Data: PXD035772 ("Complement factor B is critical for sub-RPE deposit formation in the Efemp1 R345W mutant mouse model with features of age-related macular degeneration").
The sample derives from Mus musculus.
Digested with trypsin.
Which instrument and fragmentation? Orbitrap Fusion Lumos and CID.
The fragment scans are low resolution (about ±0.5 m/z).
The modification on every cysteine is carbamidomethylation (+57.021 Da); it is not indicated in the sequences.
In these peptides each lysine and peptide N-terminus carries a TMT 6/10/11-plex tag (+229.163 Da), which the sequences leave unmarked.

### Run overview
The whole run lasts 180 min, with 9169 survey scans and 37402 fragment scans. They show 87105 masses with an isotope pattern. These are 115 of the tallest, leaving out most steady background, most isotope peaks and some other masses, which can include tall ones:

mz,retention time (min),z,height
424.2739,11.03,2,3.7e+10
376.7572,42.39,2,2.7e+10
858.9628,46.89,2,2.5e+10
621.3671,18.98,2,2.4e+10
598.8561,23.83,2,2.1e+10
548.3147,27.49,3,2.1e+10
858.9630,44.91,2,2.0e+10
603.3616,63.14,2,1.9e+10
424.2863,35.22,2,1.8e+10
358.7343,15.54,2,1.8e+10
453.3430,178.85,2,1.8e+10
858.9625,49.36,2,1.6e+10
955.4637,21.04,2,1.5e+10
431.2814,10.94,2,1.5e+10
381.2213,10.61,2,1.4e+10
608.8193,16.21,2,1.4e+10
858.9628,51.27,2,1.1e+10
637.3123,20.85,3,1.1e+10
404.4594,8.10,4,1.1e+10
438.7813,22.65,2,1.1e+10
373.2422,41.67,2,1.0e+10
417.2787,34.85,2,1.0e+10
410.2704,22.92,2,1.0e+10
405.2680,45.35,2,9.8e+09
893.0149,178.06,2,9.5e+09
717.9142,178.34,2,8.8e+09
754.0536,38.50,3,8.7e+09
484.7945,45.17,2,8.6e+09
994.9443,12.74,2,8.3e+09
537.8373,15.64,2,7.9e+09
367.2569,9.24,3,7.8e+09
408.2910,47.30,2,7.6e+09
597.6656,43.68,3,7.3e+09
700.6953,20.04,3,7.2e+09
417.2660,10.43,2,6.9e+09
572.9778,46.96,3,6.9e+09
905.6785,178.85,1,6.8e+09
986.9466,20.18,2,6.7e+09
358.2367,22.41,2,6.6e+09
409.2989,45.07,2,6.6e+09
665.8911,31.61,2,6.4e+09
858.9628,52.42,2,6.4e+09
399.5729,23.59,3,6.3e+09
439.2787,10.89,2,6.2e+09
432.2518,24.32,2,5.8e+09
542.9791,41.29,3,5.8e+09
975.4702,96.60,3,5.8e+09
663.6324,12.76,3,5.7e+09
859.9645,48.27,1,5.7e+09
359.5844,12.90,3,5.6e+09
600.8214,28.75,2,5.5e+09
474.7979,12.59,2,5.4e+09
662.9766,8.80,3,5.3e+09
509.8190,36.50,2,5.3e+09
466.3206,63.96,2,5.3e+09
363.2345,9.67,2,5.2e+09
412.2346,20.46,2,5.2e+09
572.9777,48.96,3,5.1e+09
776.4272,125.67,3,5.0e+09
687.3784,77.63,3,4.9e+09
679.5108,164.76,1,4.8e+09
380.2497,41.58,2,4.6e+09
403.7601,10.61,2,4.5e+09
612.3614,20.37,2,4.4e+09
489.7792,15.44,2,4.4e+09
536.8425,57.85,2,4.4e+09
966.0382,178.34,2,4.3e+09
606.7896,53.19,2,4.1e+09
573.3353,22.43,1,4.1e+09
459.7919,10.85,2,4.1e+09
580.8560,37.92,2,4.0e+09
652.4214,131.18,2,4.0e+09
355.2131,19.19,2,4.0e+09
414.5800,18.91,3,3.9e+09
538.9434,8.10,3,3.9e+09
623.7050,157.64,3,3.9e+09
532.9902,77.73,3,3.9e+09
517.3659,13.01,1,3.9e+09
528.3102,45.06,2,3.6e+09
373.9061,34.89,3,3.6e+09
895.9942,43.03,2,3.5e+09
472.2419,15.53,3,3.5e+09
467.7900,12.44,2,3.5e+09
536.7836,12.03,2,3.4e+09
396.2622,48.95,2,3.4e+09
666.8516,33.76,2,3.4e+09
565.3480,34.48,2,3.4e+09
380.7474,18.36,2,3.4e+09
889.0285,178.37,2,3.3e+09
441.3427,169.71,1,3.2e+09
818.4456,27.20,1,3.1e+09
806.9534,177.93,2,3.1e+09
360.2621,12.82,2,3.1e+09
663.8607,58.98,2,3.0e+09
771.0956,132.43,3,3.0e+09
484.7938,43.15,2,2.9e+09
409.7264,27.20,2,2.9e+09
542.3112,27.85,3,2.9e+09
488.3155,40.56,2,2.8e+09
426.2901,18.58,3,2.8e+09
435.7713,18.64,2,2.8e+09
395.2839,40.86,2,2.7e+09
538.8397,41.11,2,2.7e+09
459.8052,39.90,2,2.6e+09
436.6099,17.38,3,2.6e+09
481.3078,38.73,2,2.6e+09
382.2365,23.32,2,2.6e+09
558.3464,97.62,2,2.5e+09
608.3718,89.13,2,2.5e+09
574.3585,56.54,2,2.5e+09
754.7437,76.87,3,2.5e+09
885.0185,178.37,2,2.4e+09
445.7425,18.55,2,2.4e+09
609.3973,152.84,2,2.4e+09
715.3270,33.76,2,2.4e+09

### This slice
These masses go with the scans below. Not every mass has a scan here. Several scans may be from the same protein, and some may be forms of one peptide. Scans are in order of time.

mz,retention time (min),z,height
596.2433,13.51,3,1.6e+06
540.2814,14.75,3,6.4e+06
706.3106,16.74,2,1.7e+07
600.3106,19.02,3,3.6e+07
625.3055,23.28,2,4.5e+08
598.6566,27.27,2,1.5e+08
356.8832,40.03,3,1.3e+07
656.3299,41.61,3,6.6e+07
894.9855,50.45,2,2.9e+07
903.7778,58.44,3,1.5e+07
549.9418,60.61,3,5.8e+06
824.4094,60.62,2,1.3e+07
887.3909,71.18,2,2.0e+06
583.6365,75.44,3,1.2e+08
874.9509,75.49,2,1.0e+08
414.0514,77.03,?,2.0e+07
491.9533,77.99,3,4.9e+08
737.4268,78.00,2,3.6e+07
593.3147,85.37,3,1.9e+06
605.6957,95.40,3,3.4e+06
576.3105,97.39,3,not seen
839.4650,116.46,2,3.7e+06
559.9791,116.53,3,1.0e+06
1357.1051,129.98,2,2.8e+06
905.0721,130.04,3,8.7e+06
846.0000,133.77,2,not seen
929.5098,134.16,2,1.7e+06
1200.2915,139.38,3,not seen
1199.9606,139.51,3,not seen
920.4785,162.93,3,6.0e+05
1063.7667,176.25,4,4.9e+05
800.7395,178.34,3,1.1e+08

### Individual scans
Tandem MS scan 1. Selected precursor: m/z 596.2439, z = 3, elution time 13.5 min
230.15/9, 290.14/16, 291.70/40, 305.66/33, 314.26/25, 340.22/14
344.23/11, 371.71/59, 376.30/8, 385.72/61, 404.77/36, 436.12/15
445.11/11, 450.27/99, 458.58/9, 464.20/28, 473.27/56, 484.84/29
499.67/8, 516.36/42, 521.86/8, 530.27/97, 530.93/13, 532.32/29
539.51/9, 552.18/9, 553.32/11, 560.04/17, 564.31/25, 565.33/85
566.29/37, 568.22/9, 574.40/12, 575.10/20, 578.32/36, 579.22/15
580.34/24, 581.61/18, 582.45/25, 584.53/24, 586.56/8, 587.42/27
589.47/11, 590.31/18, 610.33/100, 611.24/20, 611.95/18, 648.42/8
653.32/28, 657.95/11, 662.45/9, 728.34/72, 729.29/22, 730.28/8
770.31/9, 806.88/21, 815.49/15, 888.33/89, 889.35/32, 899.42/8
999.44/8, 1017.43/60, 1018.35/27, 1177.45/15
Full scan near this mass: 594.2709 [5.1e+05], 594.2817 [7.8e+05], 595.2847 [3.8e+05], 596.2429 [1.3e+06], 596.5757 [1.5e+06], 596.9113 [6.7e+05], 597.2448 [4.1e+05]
Best candidate: NEHCECYTCER
Posterior probability: 0.99
Not ruled out: none found
Protein: Histone-lysine N-methyltransferase KMT5C (Kmt5c, Q6Q783)
Fragment ions: 464.20 y3 +CER, 565.33 y4 +T, 728.34 y5 +Y, 888.33 y6 +C, 1017.43 y7 +E, 1177.45 y8 +C, 589.47 y8^2, 657.95 y9^2 +H, 344.23 b1 +N, 473.27 b2 +E, 610.33 b3 +H, 305.66 b3^2, 770.31 b4 +C, 385.72 b4^2, 899.42 b5 +E, 450.27 b5^2, 530.27 b6^2 +C, 611.95 b7^2 +Y, 662.45 b8^2 +T, 806.88 b10^2 +CE, 580.34 y8-18^2, 653.32 b8-18^2, 590.31 p-18^3, 566.29 y4 isotope, 611.24 b3 isotope, 729.29 y5 isotope, 889.35 y6 isotope, 1018.35 y7 isotope

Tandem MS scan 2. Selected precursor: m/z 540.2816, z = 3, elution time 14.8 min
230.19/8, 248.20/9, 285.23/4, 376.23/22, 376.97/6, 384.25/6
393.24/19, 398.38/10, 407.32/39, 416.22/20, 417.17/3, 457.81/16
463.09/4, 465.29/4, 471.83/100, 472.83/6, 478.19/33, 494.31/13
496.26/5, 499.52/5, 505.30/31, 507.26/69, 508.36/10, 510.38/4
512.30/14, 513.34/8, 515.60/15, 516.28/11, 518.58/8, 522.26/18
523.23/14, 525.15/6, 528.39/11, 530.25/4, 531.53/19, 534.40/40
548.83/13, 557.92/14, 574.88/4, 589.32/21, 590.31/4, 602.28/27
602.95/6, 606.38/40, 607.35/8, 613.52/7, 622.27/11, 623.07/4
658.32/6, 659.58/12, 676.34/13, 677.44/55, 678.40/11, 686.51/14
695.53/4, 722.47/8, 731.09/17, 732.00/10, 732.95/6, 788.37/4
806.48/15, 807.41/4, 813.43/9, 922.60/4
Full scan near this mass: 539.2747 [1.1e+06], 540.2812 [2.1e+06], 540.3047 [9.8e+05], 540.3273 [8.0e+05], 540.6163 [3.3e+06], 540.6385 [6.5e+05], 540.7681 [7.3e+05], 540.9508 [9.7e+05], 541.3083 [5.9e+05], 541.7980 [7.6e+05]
Best candidate: ETESHEATEK
Posterior probability: 0.99
Not ruled out: none found
Protein: Splicing regulator SDE2 (Sde2, Q8K1J5)
Fragment ions: 376.23 y1 +K, 505.30 y2 +E, 606.38 y3 +T, 677.44 y4 +A, 806.48 y5 +E, 589.32 b3 +ETE, 676.34 b4 +S, 813.43 b5 +H, 407.32 b5^2, 471.83 b6^2 +E, 507.26 b7^2 +A, 557.92 b8^2 +T, 658.32 b4-18, 398.38 b5-18^2, 548.83 b8-18^2, 534.40 p-18^3, 590.31 b3 isotope, 607.35 y3 isotope, 678.40 y4 isotope, 807.41 y5 isotope

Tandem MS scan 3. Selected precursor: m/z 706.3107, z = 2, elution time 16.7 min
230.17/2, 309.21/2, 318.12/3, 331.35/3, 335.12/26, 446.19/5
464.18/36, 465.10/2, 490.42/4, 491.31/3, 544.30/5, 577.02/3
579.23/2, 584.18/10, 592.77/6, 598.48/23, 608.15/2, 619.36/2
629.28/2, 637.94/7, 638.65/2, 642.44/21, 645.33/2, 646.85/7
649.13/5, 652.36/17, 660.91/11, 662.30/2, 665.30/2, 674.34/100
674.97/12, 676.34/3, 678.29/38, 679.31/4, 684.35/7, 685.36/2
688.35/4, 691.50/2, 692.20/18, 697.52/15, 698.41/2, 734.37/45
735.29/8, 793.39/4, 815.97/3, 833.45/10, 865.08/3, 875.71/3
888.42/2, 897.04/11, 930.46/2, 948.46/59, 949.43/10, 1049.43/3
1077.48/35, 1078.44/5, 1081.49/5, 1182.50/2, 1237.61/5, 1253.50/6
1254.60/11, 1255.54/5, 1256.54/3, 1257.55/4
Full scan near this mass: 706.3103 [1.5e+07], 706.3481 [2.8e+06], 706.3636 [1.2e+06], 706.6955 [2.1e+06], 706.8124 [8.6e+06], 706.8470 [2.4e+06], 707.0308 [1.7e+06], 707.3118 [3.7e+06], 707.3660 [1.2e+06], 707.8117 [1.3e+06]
Best candidate: TCQDVDECR
Posterior probability: 0.99
Not ruled out: none found
Protein: Multiple epidermal growth factor-like domains protein 6 (Megf6, Q80V70)
Fragment ions: 335.12 y2 +CR, 464.18 y3 +E, 579.23 y4 +D, 678.29 y5 +V, 793.39 y6 +D, 1081.49 y8 +CQ, 331.35 b1 +T, 619.36 b3 +CQ, 734.37 b4 +D, 833.45 b5 +V, 948.46 b6 +D, 1077.48 b7 +E, 1237.61 b8 +C, 318.12 y2-17, 446.19 y3-18, 930.46 b6-18, 697.52 p-18^2, 465.10 y3 isotope, 679.31 y5 isotope, 735.29 b4 isotope, 949.43 b6 isotope, 1078.44 b7 isotope

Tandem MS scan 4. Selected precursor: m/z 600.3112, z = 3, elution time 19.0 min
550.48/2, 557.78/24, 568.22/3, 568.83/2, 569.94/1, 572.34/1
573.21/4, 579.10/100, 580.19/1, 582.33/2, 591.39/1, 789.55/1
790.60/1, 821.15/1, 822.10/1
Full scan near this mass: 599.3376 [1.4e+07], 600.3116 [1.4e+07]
Best candidate: NVEAM[Oxidation]SGM[Oxidation]EGRK
Posterior probability: 0.75
Not ruled out: none found
Protein: Troponin I, slow skeletal muscle (Tnni1, Q9WUZ5), if the peptide is right
Fragment ions: 579.10 y8^2

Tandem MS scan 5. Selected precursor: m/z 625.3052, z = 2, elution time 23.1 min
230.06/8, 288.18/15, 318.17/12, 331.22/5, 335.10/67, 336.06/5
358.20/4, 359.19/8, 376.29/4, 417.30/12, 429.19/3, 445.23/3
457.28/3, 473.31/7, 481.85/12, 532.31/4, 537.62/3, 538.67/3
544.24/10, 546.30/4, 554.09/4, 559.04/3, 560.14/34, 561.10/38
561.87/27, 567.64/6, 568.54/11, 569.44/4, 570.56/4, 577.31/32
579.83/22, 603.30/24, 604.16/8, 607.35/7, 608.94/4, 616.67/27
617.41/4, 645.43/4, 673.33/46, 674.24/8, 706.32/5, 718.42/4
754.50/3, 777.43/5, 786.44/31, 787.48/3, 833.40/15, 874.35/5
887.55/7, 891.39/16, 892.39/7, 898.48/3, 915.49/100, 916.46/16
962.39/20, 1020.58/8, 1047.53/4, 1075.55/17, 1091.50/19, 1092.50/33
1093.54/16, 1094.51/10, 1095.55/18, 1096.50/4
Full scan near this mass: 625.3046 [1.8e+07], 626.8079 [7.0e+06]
Best candidate: ENAELECR
Posterior probability: 0.99
Not ruled out: none found
Protein: Keratin, type I cuticular Ha3-I (Krt33a, Q8K0Y2) (or a close relative)
Fragment ions: 335.10 y2 +CR, 577.31 y4 +LE, 706.32 y5 +E, 777.43 y6 +A, 891.39 y7 +N, 359.19 b1 +E, 473.31 b2 +N, 544.24 b3 +A, 673.33 b4 +E, 786.44 b5 +L, 915.49 b6 +E, 1075.55 b7 +C, 318.17 y2-17, 874.35 y7-17, 898.48 b6-17, 331.22 a1, 445.23 a2, 645.43 a4, 887.55 a6, 1047.53 a7, 674.24 b4 isotope, 787.48 b5 isotope, 892.39 y7 isotope, 916.46 b6 isotope

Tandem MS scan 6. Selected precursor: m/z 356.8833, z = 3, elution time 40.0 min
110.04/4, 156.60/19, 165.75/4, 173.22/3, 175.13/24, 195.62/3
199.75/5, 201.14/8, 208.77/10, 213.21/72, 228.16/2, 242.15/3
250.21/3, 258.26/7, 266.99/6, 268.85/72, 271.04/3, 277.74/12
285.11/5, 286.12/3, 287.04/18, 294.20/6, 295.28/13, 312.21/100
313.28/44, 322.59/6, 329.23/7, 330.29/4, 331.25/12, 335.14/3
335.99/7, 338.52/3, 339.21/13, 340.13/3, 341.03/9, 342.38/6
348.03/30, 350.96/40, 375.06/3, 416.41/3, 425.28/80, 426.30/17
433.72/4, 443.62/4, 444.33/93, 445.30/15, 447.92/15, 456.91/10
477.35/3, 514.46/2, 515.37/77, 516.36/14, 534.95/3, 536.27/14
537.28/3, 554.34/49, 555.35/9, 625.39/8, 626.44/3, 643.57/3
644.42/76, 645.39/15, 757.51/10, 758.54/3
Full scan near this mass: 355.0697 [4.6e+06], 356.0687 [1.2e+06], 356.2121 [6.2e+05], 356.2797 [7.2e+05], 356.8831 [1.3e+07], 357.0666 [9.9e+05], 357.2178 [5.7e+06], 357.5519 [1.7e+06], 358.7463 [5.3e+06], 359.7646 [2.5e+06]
Best candidate: TIAELHR
Posterior probability: 0.99
Not ruled out: none found
Protein: Calcium-binding and coiled-coil domain-containing protein 1 (Calcoco1, Q8CGU1)
Fragment ions: 175.13 y1 +R, 312.21 y2 +H, 156.60 y2^2, 425.28 y3 +L, 213.21 y3^2, 554.34 y4 +E, 277.74 y4^2, 625.39 y5 +A, 331.25 b1 +T, 444.33 b2 +I, 515.37 b3 +A, 644.42 b4 +E, 757.51 b5 +L, 447.92 b6^2 +H, 294.20 y2-18, 416.41 a2, 350.96 p-18^3, 110.04 imm H, 445.30 b2 isotope, 516.36 b3 isotope, 555.35 y4 isotope, 645.39 b4 isotope, 758.54 b5 isotope

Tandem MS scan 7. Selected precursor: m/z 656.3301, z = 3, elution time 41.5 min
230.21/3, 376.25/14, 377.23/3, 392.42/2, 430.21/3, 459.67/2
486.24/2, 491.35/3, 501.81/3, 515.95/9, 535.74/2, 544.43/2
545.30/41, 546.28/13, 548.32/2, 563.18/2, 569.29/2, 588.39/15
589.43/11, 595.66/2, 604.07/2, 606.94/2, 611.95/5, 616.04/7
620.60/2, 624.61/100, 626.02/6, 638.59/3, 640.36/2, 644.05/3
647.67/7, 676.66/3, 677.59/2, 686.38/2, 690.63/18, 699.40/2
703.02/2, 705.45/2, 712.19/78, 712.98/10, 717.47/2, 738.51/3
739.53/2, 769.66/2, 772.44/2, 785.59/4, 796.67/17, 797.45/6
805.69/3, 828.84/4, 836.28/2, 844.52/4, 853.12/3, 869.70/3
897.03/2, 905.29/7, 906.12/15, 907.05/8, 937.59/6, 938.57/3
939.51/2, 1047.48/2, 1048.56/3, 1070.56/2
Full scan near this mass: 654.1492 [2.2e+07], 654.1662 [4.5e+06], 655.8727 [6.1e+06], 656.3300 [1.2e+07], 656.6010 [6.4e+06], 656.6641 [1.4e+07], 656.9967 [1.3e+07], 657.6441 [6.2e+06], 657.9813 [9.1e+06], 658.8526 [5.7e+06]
Best candidate: AEDAREEGYEPDK
Posterior probability: 0.99
Not ruled out: none found
Protein: Microtubule-associated protein 1B (Map1b, P14873)
Fragment ions: 376.25 y1 +K, 491.35 y2 +D, 588.39 y3 +P, 937.59 y6 +GYE, 676.66 y9^2 +REE, 712.19 y10^2 +A, 430.21 b2 +AE, 545.30 b3 +D, 515.95 b7^2, 544.43 b8^2 +G, 626.02 b9^2 +Y, 690.63 b10^2 +E, 796.67 b12^2 +PD, 1048.56 y7-18, 377.23 y1 isotope, 546.28 b3 isotope, 938.57 y6 isotope

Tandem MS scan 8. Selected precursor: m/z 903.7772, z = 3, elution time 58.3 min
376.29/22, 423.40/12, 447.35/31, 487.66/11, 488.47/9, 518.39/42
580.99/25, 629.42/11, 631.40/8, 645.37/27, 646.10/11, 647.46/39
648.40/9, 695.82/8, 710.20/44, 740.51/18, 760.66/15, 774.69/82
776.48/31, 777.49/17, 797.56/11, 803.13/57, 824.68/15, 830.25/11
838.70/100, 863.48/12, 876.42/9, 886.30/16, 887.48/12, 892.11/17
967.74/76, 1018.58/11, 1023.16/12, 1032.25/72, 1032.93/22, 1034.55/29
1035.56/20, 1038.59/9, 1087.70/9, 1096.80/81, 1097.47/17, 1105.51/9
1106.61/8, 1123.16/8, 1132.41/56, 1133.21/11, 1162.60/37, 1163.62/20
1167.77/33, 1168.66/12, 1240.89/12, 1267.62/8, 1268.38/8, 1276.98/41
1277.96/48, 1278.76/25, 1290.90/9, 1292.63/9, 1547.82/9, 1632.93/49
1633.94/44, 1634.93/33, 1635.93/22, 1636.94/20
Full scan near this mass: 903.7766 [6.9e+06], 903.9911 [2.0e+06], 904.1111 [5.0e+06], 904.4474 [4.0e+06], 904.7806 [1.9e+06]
Best candidate: EKEEGEEEEGAEEEEAAK
Posterior probability: 0.99
Not ruled out: none found
Protein: Neurofilament light polypeptide (Nefl, P08551)
Fragment ions: 376.29 y1 +K, 447.35 y2 +A, 518.39 y3 +A, 647.46 y4 +E, 776.48 y5 +E, 1034.55 y7 +EE, 1105.51 y8 +A, 1162.60 y9 +G, 423.40 b3^2 +EKE, 580.99 b6^2 +EGE, 645.37 b7^2 +E, 1547.82 b9 +EE, 774.69 b9^2, 803.13 b10^2 +G, 838.70 b11^2 +A, 967.74 b13^2 +EE, 1032.25 b14^2 +E, 1096.80 b15^2 +E, 1132.41 b16^2 +A, 1167.77 b17^2 +A, 629.42 y4-18, 1023.16 b14-18^2, 1123.16 b16-18^2, 648.40 y4 isotope, 777.49 y5 isotope, 1035.56 y7 isotope, 1106.61 y8 isotope, 1163.62 y9 isotope

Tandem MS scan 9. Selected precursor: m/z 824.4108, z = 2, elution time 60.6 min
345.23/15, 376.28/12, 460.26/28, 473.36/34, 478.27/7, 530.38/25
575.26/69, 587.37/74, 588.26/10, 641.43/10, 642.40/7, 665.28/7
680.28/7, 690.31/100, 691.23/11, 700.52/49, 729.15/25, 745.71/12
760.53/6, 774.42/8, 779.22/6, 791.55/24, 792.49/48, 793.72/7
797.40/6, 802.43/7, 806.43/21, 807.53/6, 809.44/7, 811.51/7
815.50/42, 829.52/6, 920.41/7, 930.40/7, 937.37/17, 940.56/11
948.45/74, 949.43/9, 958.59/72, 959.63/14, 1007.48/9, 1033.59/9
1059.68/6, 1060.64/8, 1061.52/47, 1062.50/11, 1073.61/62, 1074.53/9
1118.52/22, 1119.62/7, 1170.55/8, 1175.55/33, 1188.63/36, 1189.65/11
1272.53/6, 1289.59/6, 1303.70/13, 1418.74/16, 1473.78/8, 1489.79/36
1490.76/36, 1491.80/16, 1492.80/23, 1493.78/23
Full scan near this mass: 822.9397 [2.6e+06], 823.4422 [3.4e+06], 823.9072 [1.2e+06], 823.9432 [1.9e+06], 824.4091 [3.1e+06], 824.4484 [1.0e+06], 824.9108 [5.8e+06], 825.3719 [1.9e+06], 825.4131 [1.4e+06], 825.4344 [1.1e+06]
Best candidate: DDDDEEIGGPK
Posterior probability: 0.99
Not ruled out: none found
Protein: N-alpha-acetyltransferase 15, NatA auxiliary subunit (Naa15, Q80UM3)
Fragment ions: 376.28 y1 +K, 473.36 y2 +P, 530.38 y3 +G, 587.37 y4 +G, 700.52 y5 +I, 829.52 y6 +E, 958.59 y7 +E, 1073.61 y8 +D, 1188.63 y9 +D, 1303.70 y10 +D, 345.23 b1 +D, 460.26 b2 +D, 575.26 b3 +D, 690.31 b4 +D, 948.45 b6 +EE, 1061.52 b7 +I, 1118.52 b8 +G, 1175.55 b9 +G, 1272.53 b10 +P, 811.51 y6-18, 940.56 y7-18, 1170.55 y9-18, 930.40 b6-18, 920.41 a6, 815.50 p-18^2, 588.26 y4 isotope, 691.23 b4 isotope, 949.43 b6 isotope, 959.63 y7 isotope, 1062.50 b7 isotope, 1074.53 y8 isotope, 1119.62 b8 isotope, 1189.65 y9 isotope

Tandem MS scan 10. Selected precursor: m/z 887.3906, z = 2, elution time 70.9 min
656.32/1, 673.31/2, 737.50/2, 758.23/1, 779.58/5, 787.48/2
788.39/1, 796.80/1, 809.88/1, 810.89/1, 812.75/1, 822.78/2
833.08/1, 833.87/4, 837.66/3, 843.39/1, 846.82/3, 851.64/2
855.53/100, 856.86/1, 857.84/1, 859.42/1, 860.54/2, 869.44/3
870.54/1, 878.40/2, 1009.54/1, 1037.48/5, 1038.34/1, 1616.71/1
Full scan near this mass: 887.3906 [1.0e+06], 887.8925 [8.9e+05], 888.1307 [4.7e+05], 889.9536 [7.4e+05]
Best candidate: PYNCCLPAM[Oxidation]SCR
Posterior probability: 0.60
Not ruled out: none found
Protein: Keratin, type I cuticular Ha3-I (Krt33a, Q8K0Y2) (or a close relative), if the peptide is right
Fragment ions: 737.50 y6, 1037.48 b6, 1038.34 b6 isotope

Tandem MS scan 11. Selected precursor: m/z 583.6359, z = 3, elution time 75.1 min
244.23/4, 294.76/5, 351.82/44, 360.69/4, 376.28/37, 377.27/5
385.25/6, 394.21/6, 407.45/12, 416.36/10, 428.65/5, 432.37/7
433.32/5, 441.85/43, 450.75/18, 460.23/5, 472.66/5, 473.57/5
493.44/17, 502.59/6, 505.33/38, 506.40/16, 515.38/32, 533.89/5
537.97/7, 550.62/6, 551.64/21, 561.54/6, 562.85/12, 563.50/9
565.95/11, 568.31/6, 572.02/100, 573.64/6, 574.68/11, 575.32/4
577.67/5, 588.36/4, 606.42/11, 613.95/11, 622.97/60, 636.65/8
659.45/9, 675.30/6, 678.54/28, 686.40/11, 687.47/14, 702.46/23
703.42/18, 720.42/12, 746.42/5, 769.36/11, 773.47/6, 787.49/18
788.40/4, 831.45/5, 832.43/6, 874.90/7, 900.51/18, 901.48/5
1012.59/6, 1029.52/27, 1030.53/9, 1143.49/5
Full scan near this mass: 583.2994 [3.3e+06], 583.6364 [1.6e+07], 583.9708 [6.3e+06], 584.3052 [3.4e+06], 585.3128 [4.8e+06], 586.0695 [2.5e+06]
Best candidate: DDPETLENTEK
Posterior probability: 0.99
Not ruled out: none found
Protein: ABPA2 (Scgb1b2, O35176)
Fragment ions: 376.28 y1 +K, 505.33 y2 +E, 606.42 y3 +T, 720.42 y4 +N, 360.69 y4^2, 460.23 b2 +DD, 686.40 b4 +PE, 787.49 b5 +T, 394.21 b5^2, 900.51 b6 +L, 450.75 b6^2, 1029.52 b7 +E, 515.38 b7^2, 1143.49 b8 +N, 572.02 b8^2, 622.97 b9^2 +T, 687.47 b10^2 +E, 702.46 y4-18, 831.45 y5-18, 832.43 y5-17, 416.36 y5-18^2, 769.36 b5-18, 385.25 b5-18^2, 441.85 b6-18^2, 563.50 b8-18^2, 613.95 b9-18^2, 678.54 b10-18^2, 377.27 y1 isotope, 506.40 y2 isotope, 788.40 b5 isotope, 901.48 b6 isotope, 1030.53 b7 isotope

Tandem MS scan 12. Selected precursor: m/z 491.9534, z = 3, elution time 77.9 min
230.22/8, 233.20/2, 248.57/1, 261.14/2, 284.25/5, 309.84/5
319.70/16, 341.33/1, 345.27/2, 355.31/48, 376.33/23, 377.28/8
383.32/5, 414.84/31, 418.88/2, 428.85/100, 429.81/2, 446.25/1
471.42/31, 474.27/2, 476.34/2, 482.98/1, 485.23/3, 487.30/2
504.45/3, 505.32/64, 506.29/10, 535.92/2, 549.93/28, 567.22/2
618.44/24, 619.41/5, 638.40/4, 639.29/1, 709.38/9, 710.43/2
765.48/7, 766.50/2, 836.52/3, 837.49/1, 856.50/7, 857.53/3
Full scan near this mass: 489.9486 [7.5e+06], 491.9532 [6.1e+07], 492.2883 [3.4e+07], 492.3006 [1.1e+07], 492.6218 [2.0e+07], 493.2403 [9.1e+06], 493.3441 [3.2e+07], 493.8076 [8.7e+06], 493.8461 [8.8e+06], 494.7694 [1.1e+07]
Best candidate: EHAAAFIEK
Posterior probability: 0.99
Not ruled out: none found
Protein: ABPA2 (Scgb1b2, O35176)
Fragment ions: 376.33 y1 +K, 505.32 y2 +E, 618.44 y3 +I, 309.84 y3^2, 765.48 y4 +F, 383.32 y4^2, 836.52 y5 +A, 418.88 y5^2, 284.25 b3^2 +EHA, 638.40 b4 +A, 319.70 b4^2, 709.38 b5 +A, 355.31 b5^2, 856.50 b6 +F, 428.85 b6^2, 485.23 b7^2 +I, 549.93 b8^2 +E, 377.28 y1 isotope, 506.29 y2 isotope, 619.41 y3 isotope, 639.29 b4 isotope, 710.43 b5 isotope, 766.50 y4 isotope, 837.49 y5 isotope, 857.53 b6 isotope

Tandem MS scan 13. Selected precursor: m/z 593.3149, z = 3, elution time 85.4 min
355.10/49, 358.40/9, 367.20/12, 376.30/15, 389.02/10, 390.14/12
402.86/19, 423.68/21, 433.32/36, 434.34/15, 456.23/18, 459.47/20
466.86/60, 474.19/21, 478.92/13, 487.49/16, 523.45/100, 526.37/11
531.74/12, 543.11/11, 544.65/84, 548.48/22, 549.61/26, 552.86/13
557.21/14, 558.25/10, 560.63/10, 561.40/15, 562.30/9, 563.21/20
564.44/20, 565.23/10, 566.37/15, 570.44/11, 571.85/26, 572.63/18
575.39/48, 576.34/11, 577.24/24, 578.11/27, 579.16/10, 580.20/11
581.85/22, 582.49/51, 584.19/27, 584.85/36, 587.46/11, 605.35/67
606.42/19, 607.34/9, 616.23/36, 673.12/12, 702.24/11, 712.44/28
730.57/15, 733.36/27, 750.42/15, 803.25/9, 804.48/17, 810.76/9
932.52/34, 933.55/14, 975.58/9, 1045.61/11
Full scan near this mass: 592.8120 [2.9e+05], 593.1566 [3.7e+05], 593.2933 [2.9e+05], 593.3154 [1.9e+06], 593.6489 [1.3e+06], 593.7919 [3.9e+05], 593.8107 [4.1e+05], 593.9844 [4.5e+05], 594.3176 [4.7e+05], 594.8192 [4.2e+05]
Best candidate: CPPGYQLQGDGK
Posterior probability: 0.99
Not ruled out: none found
Protein: Multiple epidermal growth factor-like domains protein 6 (Megf6, Q80V70)
Fragment ions: 376.30 y1 +K, 433.32 y2 +G, 548.48 y3 +D, 605.35 y4 +G, 733.36 y5 +Q, 423.68 y6^2 +L, 390.14 b1 +C, 584.19 b3 +PP, 804.48 b5 +GY, 932.52 b6 +Q, 466.86 b6^2, 1045.61 b7 +L, 523.45 b7^2, 616.23 b9^2 +QG, 566.37 b3-18, 434.34 y2 isotope, 606.42 y4 isotope, 933.55 b6 isotope

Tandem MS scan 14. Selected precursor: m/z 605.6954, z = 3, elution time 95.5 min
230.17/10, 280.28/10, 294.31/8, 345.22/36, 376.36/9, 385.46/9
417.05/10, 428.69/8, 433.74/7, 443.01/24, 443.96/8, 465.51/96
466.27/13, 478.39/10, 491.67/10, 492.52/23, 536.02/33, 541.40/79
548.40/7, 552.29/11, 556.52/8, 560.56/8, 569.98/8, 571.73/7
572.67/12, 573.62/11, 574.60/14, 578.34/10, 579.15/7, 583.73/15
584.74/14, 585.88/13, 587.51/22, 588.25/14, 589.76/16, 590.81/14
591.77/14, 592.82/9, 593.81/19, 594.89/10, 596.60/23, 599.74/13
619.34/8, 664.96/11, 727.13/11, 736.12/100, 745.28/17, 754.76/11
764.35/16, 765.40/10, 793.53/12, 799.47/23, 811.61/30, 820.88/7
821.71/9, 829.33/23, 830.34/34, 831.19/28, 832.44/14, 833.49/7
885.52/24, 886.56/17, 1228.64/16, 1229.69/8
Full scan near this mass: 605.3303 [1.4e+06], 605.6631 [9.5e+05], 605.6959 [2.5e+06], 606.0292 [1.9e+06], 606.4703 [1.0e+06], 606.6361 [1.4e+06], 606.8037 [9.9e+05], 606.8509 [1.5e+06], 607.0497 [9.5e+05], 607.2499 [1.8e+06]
Best candidate: KPLSVSPSTDGLR
Posterior probability: 0.99
Not ruled out: none found
Protein: Isoform 2 of Sorbin and SH3 domain-containing protein 2 (Sorbs2, Q3UTJ2-2) (or a close relative)
Fragment ions: 345.22 y3 +GLR, 745.28 y7, 832.44 y8 +S, 417.05 y8^2, 1228.64 y12, 587.51 b1 +K, 294.31 b1^2, 443.01 b4^2 +PLS, 492.52 b5^2 +V, 536.02 b6^2 +S, 736.12 b10^2, 764.35 b11^2 +G, 820.88 b12^2 +L, 727.13 b10-18^2, 599.74 p-18^3, 833.49 y8 isotope, 1229.69 y12 isotope

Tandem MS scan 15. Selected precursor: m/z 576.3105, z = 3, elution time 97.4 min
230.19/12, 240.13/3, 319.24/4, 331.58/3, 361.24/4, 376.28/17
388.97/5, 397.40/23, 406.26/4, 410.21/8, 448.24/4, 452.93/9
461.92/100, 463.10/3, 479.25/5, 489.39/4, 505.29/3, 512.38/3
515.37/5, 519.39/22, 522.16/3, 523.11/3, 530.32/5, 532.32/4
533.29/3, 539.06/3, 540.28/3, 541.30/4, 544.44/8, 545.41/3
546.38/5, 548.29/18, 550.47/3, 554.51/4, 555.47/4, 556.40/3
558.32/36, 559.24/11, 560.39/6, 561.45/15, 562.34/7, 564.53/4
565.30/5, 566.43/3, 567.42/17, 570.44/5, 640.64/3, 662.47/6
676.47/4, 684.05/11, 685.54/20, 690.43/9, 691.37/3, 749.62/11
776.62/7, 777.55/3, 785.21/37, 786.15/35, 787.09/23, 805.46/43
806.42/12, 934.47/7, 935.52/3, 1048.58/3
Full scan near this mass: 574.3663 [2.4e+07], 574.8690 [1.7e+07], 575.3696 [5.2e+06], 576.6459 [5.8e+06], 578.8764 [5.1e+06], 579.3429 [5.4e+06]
Best candidate: MSIEDENFRK
Posterior probability: 0.99
Not ruled out: none found
Protein: Zinc finger CCCH domain-containing protein 14 (Zc3h14, Q8BJ05)
Fragment ions: 376.28 y1 +K, 397.40 y4^2 +NFR, 461.92 y5^2 +E, 519.39 y6^2 +D, 640.64 y8^2 +IE, 684.05 y9^2 +S, 361.24 b1 +M, 448.24 b2 +S, 561.45 b3 +I, 690.43 b4 +E, 805.46 b5 +D, 934.47 b6 +E, 1048.58 b7 +N, 676.47 b9^2 +FR, 515.37 y2-17, 452.93 y5-18^2, 562.34 b3 isotope, 691.37 b4 isotope, 806.42 b5 isotope, 935.52 b6 isotope

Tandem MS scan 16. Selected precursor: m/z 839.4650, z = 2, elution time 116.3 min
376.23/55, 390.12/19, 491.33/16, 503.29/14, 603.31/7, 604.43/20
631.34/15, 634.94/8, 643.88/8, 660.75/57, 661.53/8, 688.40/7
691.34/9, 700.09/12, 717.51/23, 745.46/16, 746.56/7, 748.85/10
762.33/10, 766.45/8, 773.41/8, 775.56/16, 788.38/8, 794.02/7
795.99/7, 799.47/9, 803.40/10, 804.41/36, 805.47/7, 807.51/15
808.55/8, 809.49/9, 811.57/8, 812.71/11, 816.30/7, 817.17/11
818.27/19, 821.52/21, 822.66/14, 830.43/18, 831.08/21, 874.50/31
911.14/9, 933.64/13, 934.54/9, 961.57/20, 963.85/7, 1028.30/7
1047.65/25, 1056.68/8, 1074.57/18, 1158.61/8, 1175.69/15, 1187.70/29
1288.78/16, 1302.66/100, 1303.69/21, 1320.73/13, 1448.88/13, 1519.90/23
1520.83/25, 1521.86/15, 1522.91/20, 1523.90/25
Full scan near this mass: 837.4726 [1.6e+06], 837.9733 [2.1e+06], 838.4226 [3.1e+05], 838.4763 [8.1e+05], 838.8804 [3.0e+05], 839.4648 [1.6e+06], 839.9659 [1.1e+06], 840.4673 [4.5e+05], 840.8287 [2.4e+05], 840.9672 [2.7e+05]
Best candidate: CLQNESLIDK
Posterior probability: 0.99
Not ruled out: none found
Protein: Protein transport protein Sec16A (Sec16a, E9QAT4)
Fragment ions: 376.23 y1 +K, 491.33 y2 +D, 604.43 y3 +I, 717.51 y4 +L, 804.41 y5 +S, 933.64 y6 +E, 1047.65 y7 +N, 1175.69 y8 +Q, 1288.78 y9 +L, 390.12 b1 +C, 503.29 b2 +L, 631.34 b3 +Q, 745.46 b4 +N, 874.50 b5 +E, 961.57 b6 +S, 1074.57 b7 +L, 1187.70 b8 +I, 1302.66 b9 +D, 603.31 a3, 830.43 p-18^2, 746.56 b4 isotope, 805.47 y5 isotope, 934.54 y6 isotope, 1303.69 b9 isotope

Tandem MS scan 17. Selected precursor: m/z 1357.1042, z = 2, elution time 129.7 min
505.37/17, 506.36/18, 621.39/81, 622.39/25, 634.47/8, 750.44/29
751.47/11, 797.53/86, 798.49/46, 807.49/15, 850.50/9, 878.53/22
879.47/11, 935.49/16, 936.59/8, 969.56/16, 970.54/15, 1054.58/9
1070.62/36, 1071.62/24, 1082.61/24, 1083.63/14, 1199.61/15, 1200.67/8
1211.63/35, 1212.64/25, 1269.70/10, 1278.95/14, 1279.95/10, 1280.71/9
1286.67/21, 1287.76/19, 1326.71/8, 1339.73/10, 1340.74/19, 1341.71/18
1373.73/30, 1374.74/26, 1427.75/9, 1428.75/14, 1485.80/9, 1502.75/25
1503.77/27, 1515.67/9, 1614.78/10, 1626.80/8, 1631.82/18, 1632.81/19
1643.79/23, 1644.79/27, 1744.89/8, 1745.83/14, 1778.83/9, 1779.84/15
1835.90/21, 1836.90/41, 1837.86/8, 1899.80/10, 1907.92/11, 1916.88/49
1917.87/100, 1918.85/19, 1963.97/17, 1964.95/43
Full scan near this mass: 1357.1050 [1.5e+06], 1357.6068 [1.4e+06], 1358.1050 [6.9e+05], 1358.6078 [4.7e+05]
Best candidate: FEDEGAGFEESSETGDYEEK
Posterior probability: 0.99
Not ruled out: none found
Protein: Microtubule-associated protein 1B (Map1b, P14873)
Fragment ions: 505.37 y2 +EK, 634.47 y3 +E, 797.53 y4 +Y, 969.56 y6 +GD, 1070.62 y7 +T, 1199.61 y8 +E, 1286.67 y9 +S, 1373.73 y10 +S, 1502.75 y11 +E, 1631.82 y12 +E, 1778.83 y13 +F, 1835.90 y14 +G, 1963.97 y16 +GA, 506.36 b2 +FE, 621.39 b3 +D, 750.44 b4 +E, 807.49 b5 +G, 878.53 b6 +A, 935.49 b7 +G, 1082.61 b8 +F, 1211.63 b9 +E, 1340.74 b10 +E, 1427.75 b11 +S, 1643.79 b13 +SE, 1744.89 b14 +T, 1916.88 b16 +GD, 1269.70 y9-17, 1614.78 y12-17, 1626.80 b13-17, 850.50 a6, 1054.58 a8, 622.39 b3 isotope, 751.47 b4 isotope, 798.49 y4 isotope, 879.47 b6 isotope, 936.59 b7 isotope, 1071.62 y7 isotope, 1083.63 b8 isotope, 1200.67 y8 isotope, 1212.64 b9 isotope, 1287.76 y9 isotope, 1341.71 b10 isotope, 1374.74 y10 isotope, 1503.77 y11 isotope, 1632.81 y12 isotope, 1644.79 b13 isotope

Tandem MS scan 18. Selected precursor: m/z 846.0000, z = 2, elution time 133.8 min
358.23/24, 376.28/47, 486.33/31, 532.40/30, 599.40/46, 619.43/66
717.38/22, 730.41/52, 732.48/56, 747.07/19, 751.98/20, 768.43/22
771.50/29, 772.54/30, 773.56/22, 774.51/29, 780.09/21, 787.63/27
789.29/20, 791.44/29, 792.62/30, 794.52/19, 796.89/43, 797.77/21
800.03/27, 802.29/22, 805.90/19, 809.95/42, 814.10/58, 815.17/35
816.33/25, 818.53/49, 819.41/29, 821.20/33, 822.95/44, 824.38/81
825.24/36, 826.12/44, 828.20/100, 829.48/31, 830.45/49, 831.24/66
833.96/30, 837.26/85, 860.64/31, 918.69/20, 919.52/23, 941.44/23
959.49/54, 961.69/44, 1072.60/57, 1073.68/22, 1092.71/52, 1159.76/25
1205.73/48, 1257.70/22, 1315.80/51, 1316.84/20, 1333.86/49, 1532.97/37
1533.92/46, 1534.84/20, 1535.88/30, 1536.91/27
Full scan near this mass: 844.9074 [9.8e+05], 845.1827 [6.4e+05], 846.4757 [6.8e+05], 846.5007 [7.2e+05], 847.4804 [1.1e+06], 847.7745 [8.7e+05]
Best candidate: QQLMTQISGVK
Posterior probability: 0.99
Not ruled out: none found
Protein: Phosphodiesterase (Pde4b, B1AWC9)
Fragment ions: 376.28 y1 +K, 532.40 y3 +GV, 619.43 y4 +S, 732.48 y5 +I, 860.64 y6 +Q, 961.69 y7 +T, 1092.71 y8 +M, 1205.73 y9 +L, 1333.86 y10 +Q, 358.23 b1 +Q, 486.33 b2 +Q, 599.40 b3 +L, 730.41 b4 +M, 959.49 b6 +TQ, 1072.60 b7 +I, 1159.76 b8 +S, 1315.80 b10 +GV, 941.44 b6-18, 837.26 p-18^2, 1073.68 b7 isotope, 1316.84 b10 isotope

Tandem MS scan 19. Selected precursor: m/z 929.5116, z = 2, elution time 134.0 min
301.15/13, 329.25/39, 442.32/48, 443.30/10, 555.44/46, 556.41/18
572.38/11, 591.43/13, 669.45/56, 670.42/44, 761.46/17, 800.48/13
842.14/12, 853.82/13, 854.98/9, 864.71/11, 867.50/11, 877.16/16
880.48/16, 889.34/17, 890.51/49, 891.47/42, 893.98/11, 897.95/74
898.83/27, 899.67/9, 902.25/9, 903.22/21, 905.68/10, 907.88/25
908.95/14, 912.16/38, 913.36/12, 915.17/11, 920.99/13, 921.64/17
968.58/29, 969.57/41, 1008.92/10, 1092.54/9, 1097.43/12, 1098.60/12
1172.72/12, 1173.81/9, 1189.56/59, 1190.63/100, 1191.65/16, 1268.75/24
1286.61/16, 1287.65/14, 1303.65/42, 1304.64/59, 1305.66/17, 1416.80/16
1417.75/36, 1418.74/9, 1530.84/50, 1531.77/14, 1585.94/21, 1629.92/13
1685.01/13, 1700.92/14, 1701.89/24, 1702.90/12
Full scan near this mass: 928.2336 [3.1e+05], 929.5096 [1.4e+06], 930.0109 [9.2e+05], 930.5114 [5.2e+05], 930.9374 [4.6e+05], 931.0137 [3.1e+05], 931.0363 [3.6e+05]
Best candidate: VLINPSDEAVSTEVR
Posterior probability: 0.99
Not ruled out: none found
Protein: Microtubule-associated protein 1B (Map1b, P14873)
Fragment ions: 591.43 y5, 761.46 y7 +AV, 890.51 y8 +E, 1092.54 y10 +SD, 1189.56 y11 +P, 1303.65 y12 +N, 1416.80 y13 +I, 329.25 b1 +V, 442.32 b2 +L, 555.44 b3 +I, 669.45 b4 +N, 968.58 b7 +PSD, 1286.61 y12-17, 301.15 a1, 443.30 b2 isotope, 556.41 b3 isotope, 1287.65 y12-17 isotope

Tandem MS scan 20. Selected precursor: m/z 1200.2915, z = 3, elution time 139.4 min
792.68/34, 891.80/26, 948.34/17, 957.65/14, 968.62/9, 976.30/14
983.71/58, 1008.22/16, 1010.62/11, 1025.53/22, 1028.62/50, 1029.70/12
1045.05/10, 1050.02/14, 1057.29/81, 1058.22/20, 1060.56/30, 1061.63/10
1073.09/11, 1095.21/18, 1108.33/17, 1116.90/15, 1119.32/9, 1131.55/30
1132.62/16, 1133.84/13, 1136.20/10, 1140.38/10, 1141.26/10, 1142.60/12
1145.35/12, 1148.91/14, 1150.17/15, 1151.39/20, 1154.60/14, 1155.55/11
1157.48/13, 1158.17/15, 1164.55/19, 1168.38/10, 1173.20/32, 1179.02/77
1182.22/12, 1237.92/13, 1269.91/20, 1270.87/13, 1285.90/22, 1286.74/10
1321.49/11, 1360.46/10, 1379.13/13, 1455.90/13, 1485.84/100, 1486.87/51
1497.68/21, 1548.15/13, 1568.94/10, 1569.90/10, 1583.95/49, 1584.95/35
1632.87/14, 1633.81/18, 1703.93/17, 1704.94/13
Best candidate: ERESILAPSSGVQPTLAM[Oxidation]PSVAAGGQN[Deamidated]VTVTER
Posterior probability: 0.30
Not ruled out: ERESILAPSSGVQ[Deamidated]PTLAM[Oxidation]PSVAAGGQNVTVTER (0.20); ERESILAPSSGVQPTLAM[Oxidation]PSVAAGGQ[Deamidated]NVTVTER (0.20); ERESILAPSSGVQPTLAM[Oxidation]PSVAAGGQNVTVTER picked at isotope +1 (0.05)
Protein: Desmoglein-2 (Dsg2, O55111), if the peptide is right
Fragment ions (first sequence): 1633.81 y16, 1237.92 y25^2, 957.65 b6, 1028.62 b7 +A, 1455.90 b12, 1583.95 b13 +Q, 792.68 b13^2, 891.80 b15^2 +PT, 948.34 b16^2 +L, 983.71 b17^2 +A, 1057.29 b18^2 +M[Oxidation], 1269.91 b23^2, 1497.68 b28^2, 1010.62 b7-18, 1140.38 b20-18^2, 1029.70 b7 isotope, 1584.95 b13 isotope

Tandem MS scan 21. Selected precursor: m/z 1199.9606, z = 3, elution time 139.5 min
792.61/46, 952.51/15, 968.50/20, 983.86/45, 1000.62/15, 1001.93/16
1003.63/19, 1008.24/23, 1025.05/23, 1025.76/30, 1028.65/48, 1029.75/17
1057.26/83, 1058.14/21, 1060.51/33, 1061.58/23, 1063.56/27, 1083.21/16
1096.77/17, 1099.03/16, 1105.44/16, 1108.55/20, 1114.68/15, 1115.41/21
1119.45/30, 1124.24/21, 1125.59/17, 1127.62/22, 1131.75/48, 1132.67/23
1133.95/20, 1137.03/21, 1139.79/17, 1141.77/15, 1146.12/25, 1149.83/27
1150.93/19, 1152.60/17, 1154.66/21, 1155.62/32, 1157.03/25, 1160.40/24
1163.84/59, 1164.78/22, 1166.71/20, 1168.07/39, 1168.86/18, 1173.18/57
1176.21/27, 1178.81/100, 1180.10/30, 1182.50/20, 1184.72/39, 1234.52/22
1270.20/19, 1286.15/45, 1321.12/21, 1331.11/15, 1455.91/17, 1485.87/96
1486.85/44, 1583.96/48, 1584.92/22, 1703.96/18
Best candidate: ERESILAPSSGVQPTLAM[Oxidation]PSVAAGGQNVTVTER
Posterior probability: 0.90
Not ruled out: none found
Protein: Desmoglein-2 (Dsg2, O55111)
Fragment ions: 1003.63 y9, 1060.51 y10 +G, 1131.75 y11 +A, 1485.87 y15, 1703.96 y17 +AM[Oxidation], 1008.24 y20^2 +PTL, 1321.12 y27^2, 1028.65 b7, 1125.59 b8 +P, 1455.91 b12, 1583.96 b13 +Q, 792.61 b13^2, 983.86 b17^2, 1057.26 b18^2 +M[Oxidation], 1234.52 b22^2, 1114.68 y11-17, 1096.77 b19-18^2, 1029.75 b7 isotope, 1061.58 y10 isotope, 1132.67 y11 isotope, 1486.85 y15 isotope, 1584.92 b13 isotope

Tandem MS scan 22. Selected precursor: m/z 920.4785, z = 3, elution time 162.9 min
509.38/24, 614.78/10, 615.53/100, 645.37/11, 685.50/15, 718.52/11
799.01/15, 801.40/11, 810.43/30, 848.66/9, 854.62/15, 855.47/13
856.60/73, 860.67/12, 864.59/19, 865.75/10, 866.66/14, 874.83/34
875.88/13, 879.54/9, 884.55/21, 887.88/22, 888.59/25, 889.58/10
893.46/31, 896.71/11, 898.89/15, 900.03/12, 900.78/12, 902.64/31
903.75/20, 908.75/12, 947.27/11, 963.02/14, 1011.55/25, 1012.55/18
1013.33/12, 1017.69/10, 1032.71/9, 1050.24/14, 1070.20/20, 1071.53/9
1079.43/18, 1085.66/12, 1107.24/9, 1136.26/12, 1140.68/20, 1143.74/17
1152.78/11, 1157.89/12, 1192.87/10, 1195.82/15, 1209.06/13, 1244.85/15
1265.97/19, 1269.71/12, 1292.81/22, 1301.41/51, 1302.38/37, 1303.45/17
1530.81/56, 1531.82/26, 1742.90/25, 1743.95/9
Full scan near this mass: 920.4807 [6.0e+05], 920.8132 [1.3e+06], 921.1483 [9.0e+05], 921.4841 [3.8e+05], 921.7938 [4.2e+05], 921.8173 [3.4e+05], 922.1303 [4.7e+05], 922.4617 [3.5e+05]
Best candidate: SETLKPDNFEESGYTFIAPR
Posterior probability: 0.99
Not ruled out: none found
Protein: Voltage-dependent calcium channel subunit alpha-2/delta-1 (Cacna2d1, O08532)
Fragment ions: 1011.55 y9, 1140.68 y10 +E, 1269.71 y11 +E, 1530.81 y13 +NF, 1742.90 y15 +PD, 1107.24 y17^2 +LK, 1157.89 y18^2 +T, 1017.69 b5, 509.38 b5^2, 615.53 b7^2 +PD, 810.43 b10^2 +NFE, 874.83 b11^2 +E, 947.27 b13^2 +SG, 1079.43 b15^2 +YT, 1152.78 b16^2 +F, 1209.06 b17^2 +I, 1244.85 b18^2 +A, 1070.20 b15-18^2, 1143.74 b16-18^2, 1012.55 y9 isotope, 1531.82 y13 isotope, 1743.95 y15 isotope

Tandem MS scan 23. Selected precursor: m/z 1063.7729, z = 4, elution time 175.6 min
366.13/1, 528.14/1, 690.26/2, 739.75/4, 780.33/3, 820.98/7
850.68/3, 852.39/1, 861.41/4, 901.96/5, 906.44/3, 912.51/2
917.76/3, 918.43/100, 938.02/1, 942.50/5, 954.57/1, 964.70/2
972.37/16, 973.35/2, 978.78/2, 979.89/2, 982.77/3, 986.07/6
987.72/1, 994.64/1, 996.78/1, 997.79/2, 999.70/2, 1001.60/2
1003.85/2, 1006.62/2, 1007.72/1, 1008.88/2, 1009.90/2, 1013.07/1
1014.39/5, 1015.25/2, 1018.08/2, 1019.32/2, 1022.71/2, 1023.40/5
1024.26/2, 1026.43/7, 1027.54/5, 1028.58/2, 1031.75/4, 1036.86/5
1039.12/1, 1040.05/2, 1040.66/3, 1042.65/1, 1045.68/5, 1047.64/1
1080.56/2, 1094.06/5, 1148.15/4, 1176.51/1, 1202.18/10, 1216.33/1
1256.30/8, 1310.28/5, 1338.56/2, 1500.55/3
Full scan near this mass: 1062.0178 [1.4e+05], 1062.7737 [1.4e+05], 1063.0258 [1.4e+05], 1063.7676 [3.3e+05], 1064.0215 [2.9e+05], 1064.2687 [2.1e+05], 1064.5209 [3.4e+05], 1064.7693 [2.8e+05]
Best candidate: none found

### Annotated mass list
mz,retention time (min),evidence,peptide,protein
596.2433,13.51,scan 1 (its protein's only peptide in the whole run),NEHCECYTCER,Kmt5c (rests on one peptide)
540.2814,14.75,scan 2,ETESHEATEK,Sde2
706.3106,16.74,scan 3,TCQDVDECR,Megf6
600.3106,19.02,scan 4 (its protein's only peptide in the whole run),NVEAM[Oxidation]SGM[Oxidation]EGRK (uncertain),"Tnni1, if the peptide is right (rests on one peptide)"
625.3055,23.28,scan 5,ENAELECR,Krt33a (or a close relative)
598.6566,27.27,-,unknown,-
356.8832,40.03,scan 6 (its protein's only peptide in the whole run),TIAELHR,Calcoco1 (rests on one peptide)
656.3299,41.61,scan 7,AEDAREEGYEPDK,Map1b
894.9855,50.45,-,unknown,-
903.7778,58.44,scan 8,EKEEGEEEEGAEEEEAAK,Nefl
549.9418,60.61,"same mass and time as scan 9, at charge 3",DDDDEEIGGPK,Naa15
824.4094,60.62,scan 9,DDDDEEIGGPK,Naa15
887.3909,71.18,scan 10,PYNCCLPAM[Oxidation]SCR (uncertain),"Krt33a (or a close relative), if the peptide is right"
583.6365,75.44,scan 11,DDPETLENTEK,Scgb1b2
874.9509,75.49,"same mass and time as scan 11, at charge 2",DDPETLENTEK,Scgb1b2
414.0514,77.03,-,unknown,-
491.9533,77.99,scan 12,EHAAAFIEK,Scgb1b2
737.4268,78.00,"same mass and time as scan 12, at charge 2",EHAAAFIEK,Scgb1b2
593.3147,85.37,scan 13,CPPGYQLQGDGK,Megf6
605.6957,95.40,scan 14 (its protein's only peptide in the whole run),KPLSVSPSTDGLR,Sorbs2 (or a close relative) (rests on one peptide)
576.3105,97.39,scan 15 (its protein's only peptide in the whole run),MSIEDENFRK,Zc3h14 (rests on one peptide)
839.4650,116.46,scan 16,CLQNESLIDK,Sec16a
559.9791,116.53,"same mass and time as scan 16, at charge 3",CLQNESLIDK,Sec16a
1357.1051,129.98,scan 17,FEDEGAGFEESSETGDYEEK,Map1b
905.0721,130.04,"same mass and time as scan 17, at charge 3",FEDEGAGFEESSETGDYEEK,Map1b
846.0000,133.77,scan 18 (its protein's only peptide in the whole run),QQLMTQISGVK,Pde4b (rests on one peptide)
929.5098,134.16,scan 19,VLINPSDEAVSTEVR,Map1b
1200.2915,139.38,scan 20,ERESILAPSSGVQPTLAM[Oxidation]PSVAAGGQN[Deamidated]VTVTER (only a guess),"Dsg2, if the peptide is right"
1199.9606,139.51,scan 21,ERESILAPSSGVQPTLAM[Oxidation]PSVAAGGQNVTVTER,Dsg2
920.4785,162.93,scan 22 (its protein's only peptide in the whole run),SETLKPDNFEESGYTFIAPR,Cacna2d1 (rests on one peptide)
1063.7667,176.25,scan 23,unknown,-
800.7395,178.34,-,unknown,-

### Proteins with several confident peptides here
- Scans 3 and 13: 2 peptides of Multiple epidermal growth factor-like domains protein 6 (Megf6, Q80V70). These scans cover residues 148-168 of its 1572 residues.
- Scans 7, 17 and 19: 3 peptides of Microtubule-associated protein 1B (Map1b, P14873). These scans cover residues 111-125, 923-942 and 1023-1035 of its 2464 residues.
- Scans 11 and 12: 2 peptides of ABPA2 (Scgb1b2, O35176). These scans cover residues 53-63 and 78-86 of its 93 residues.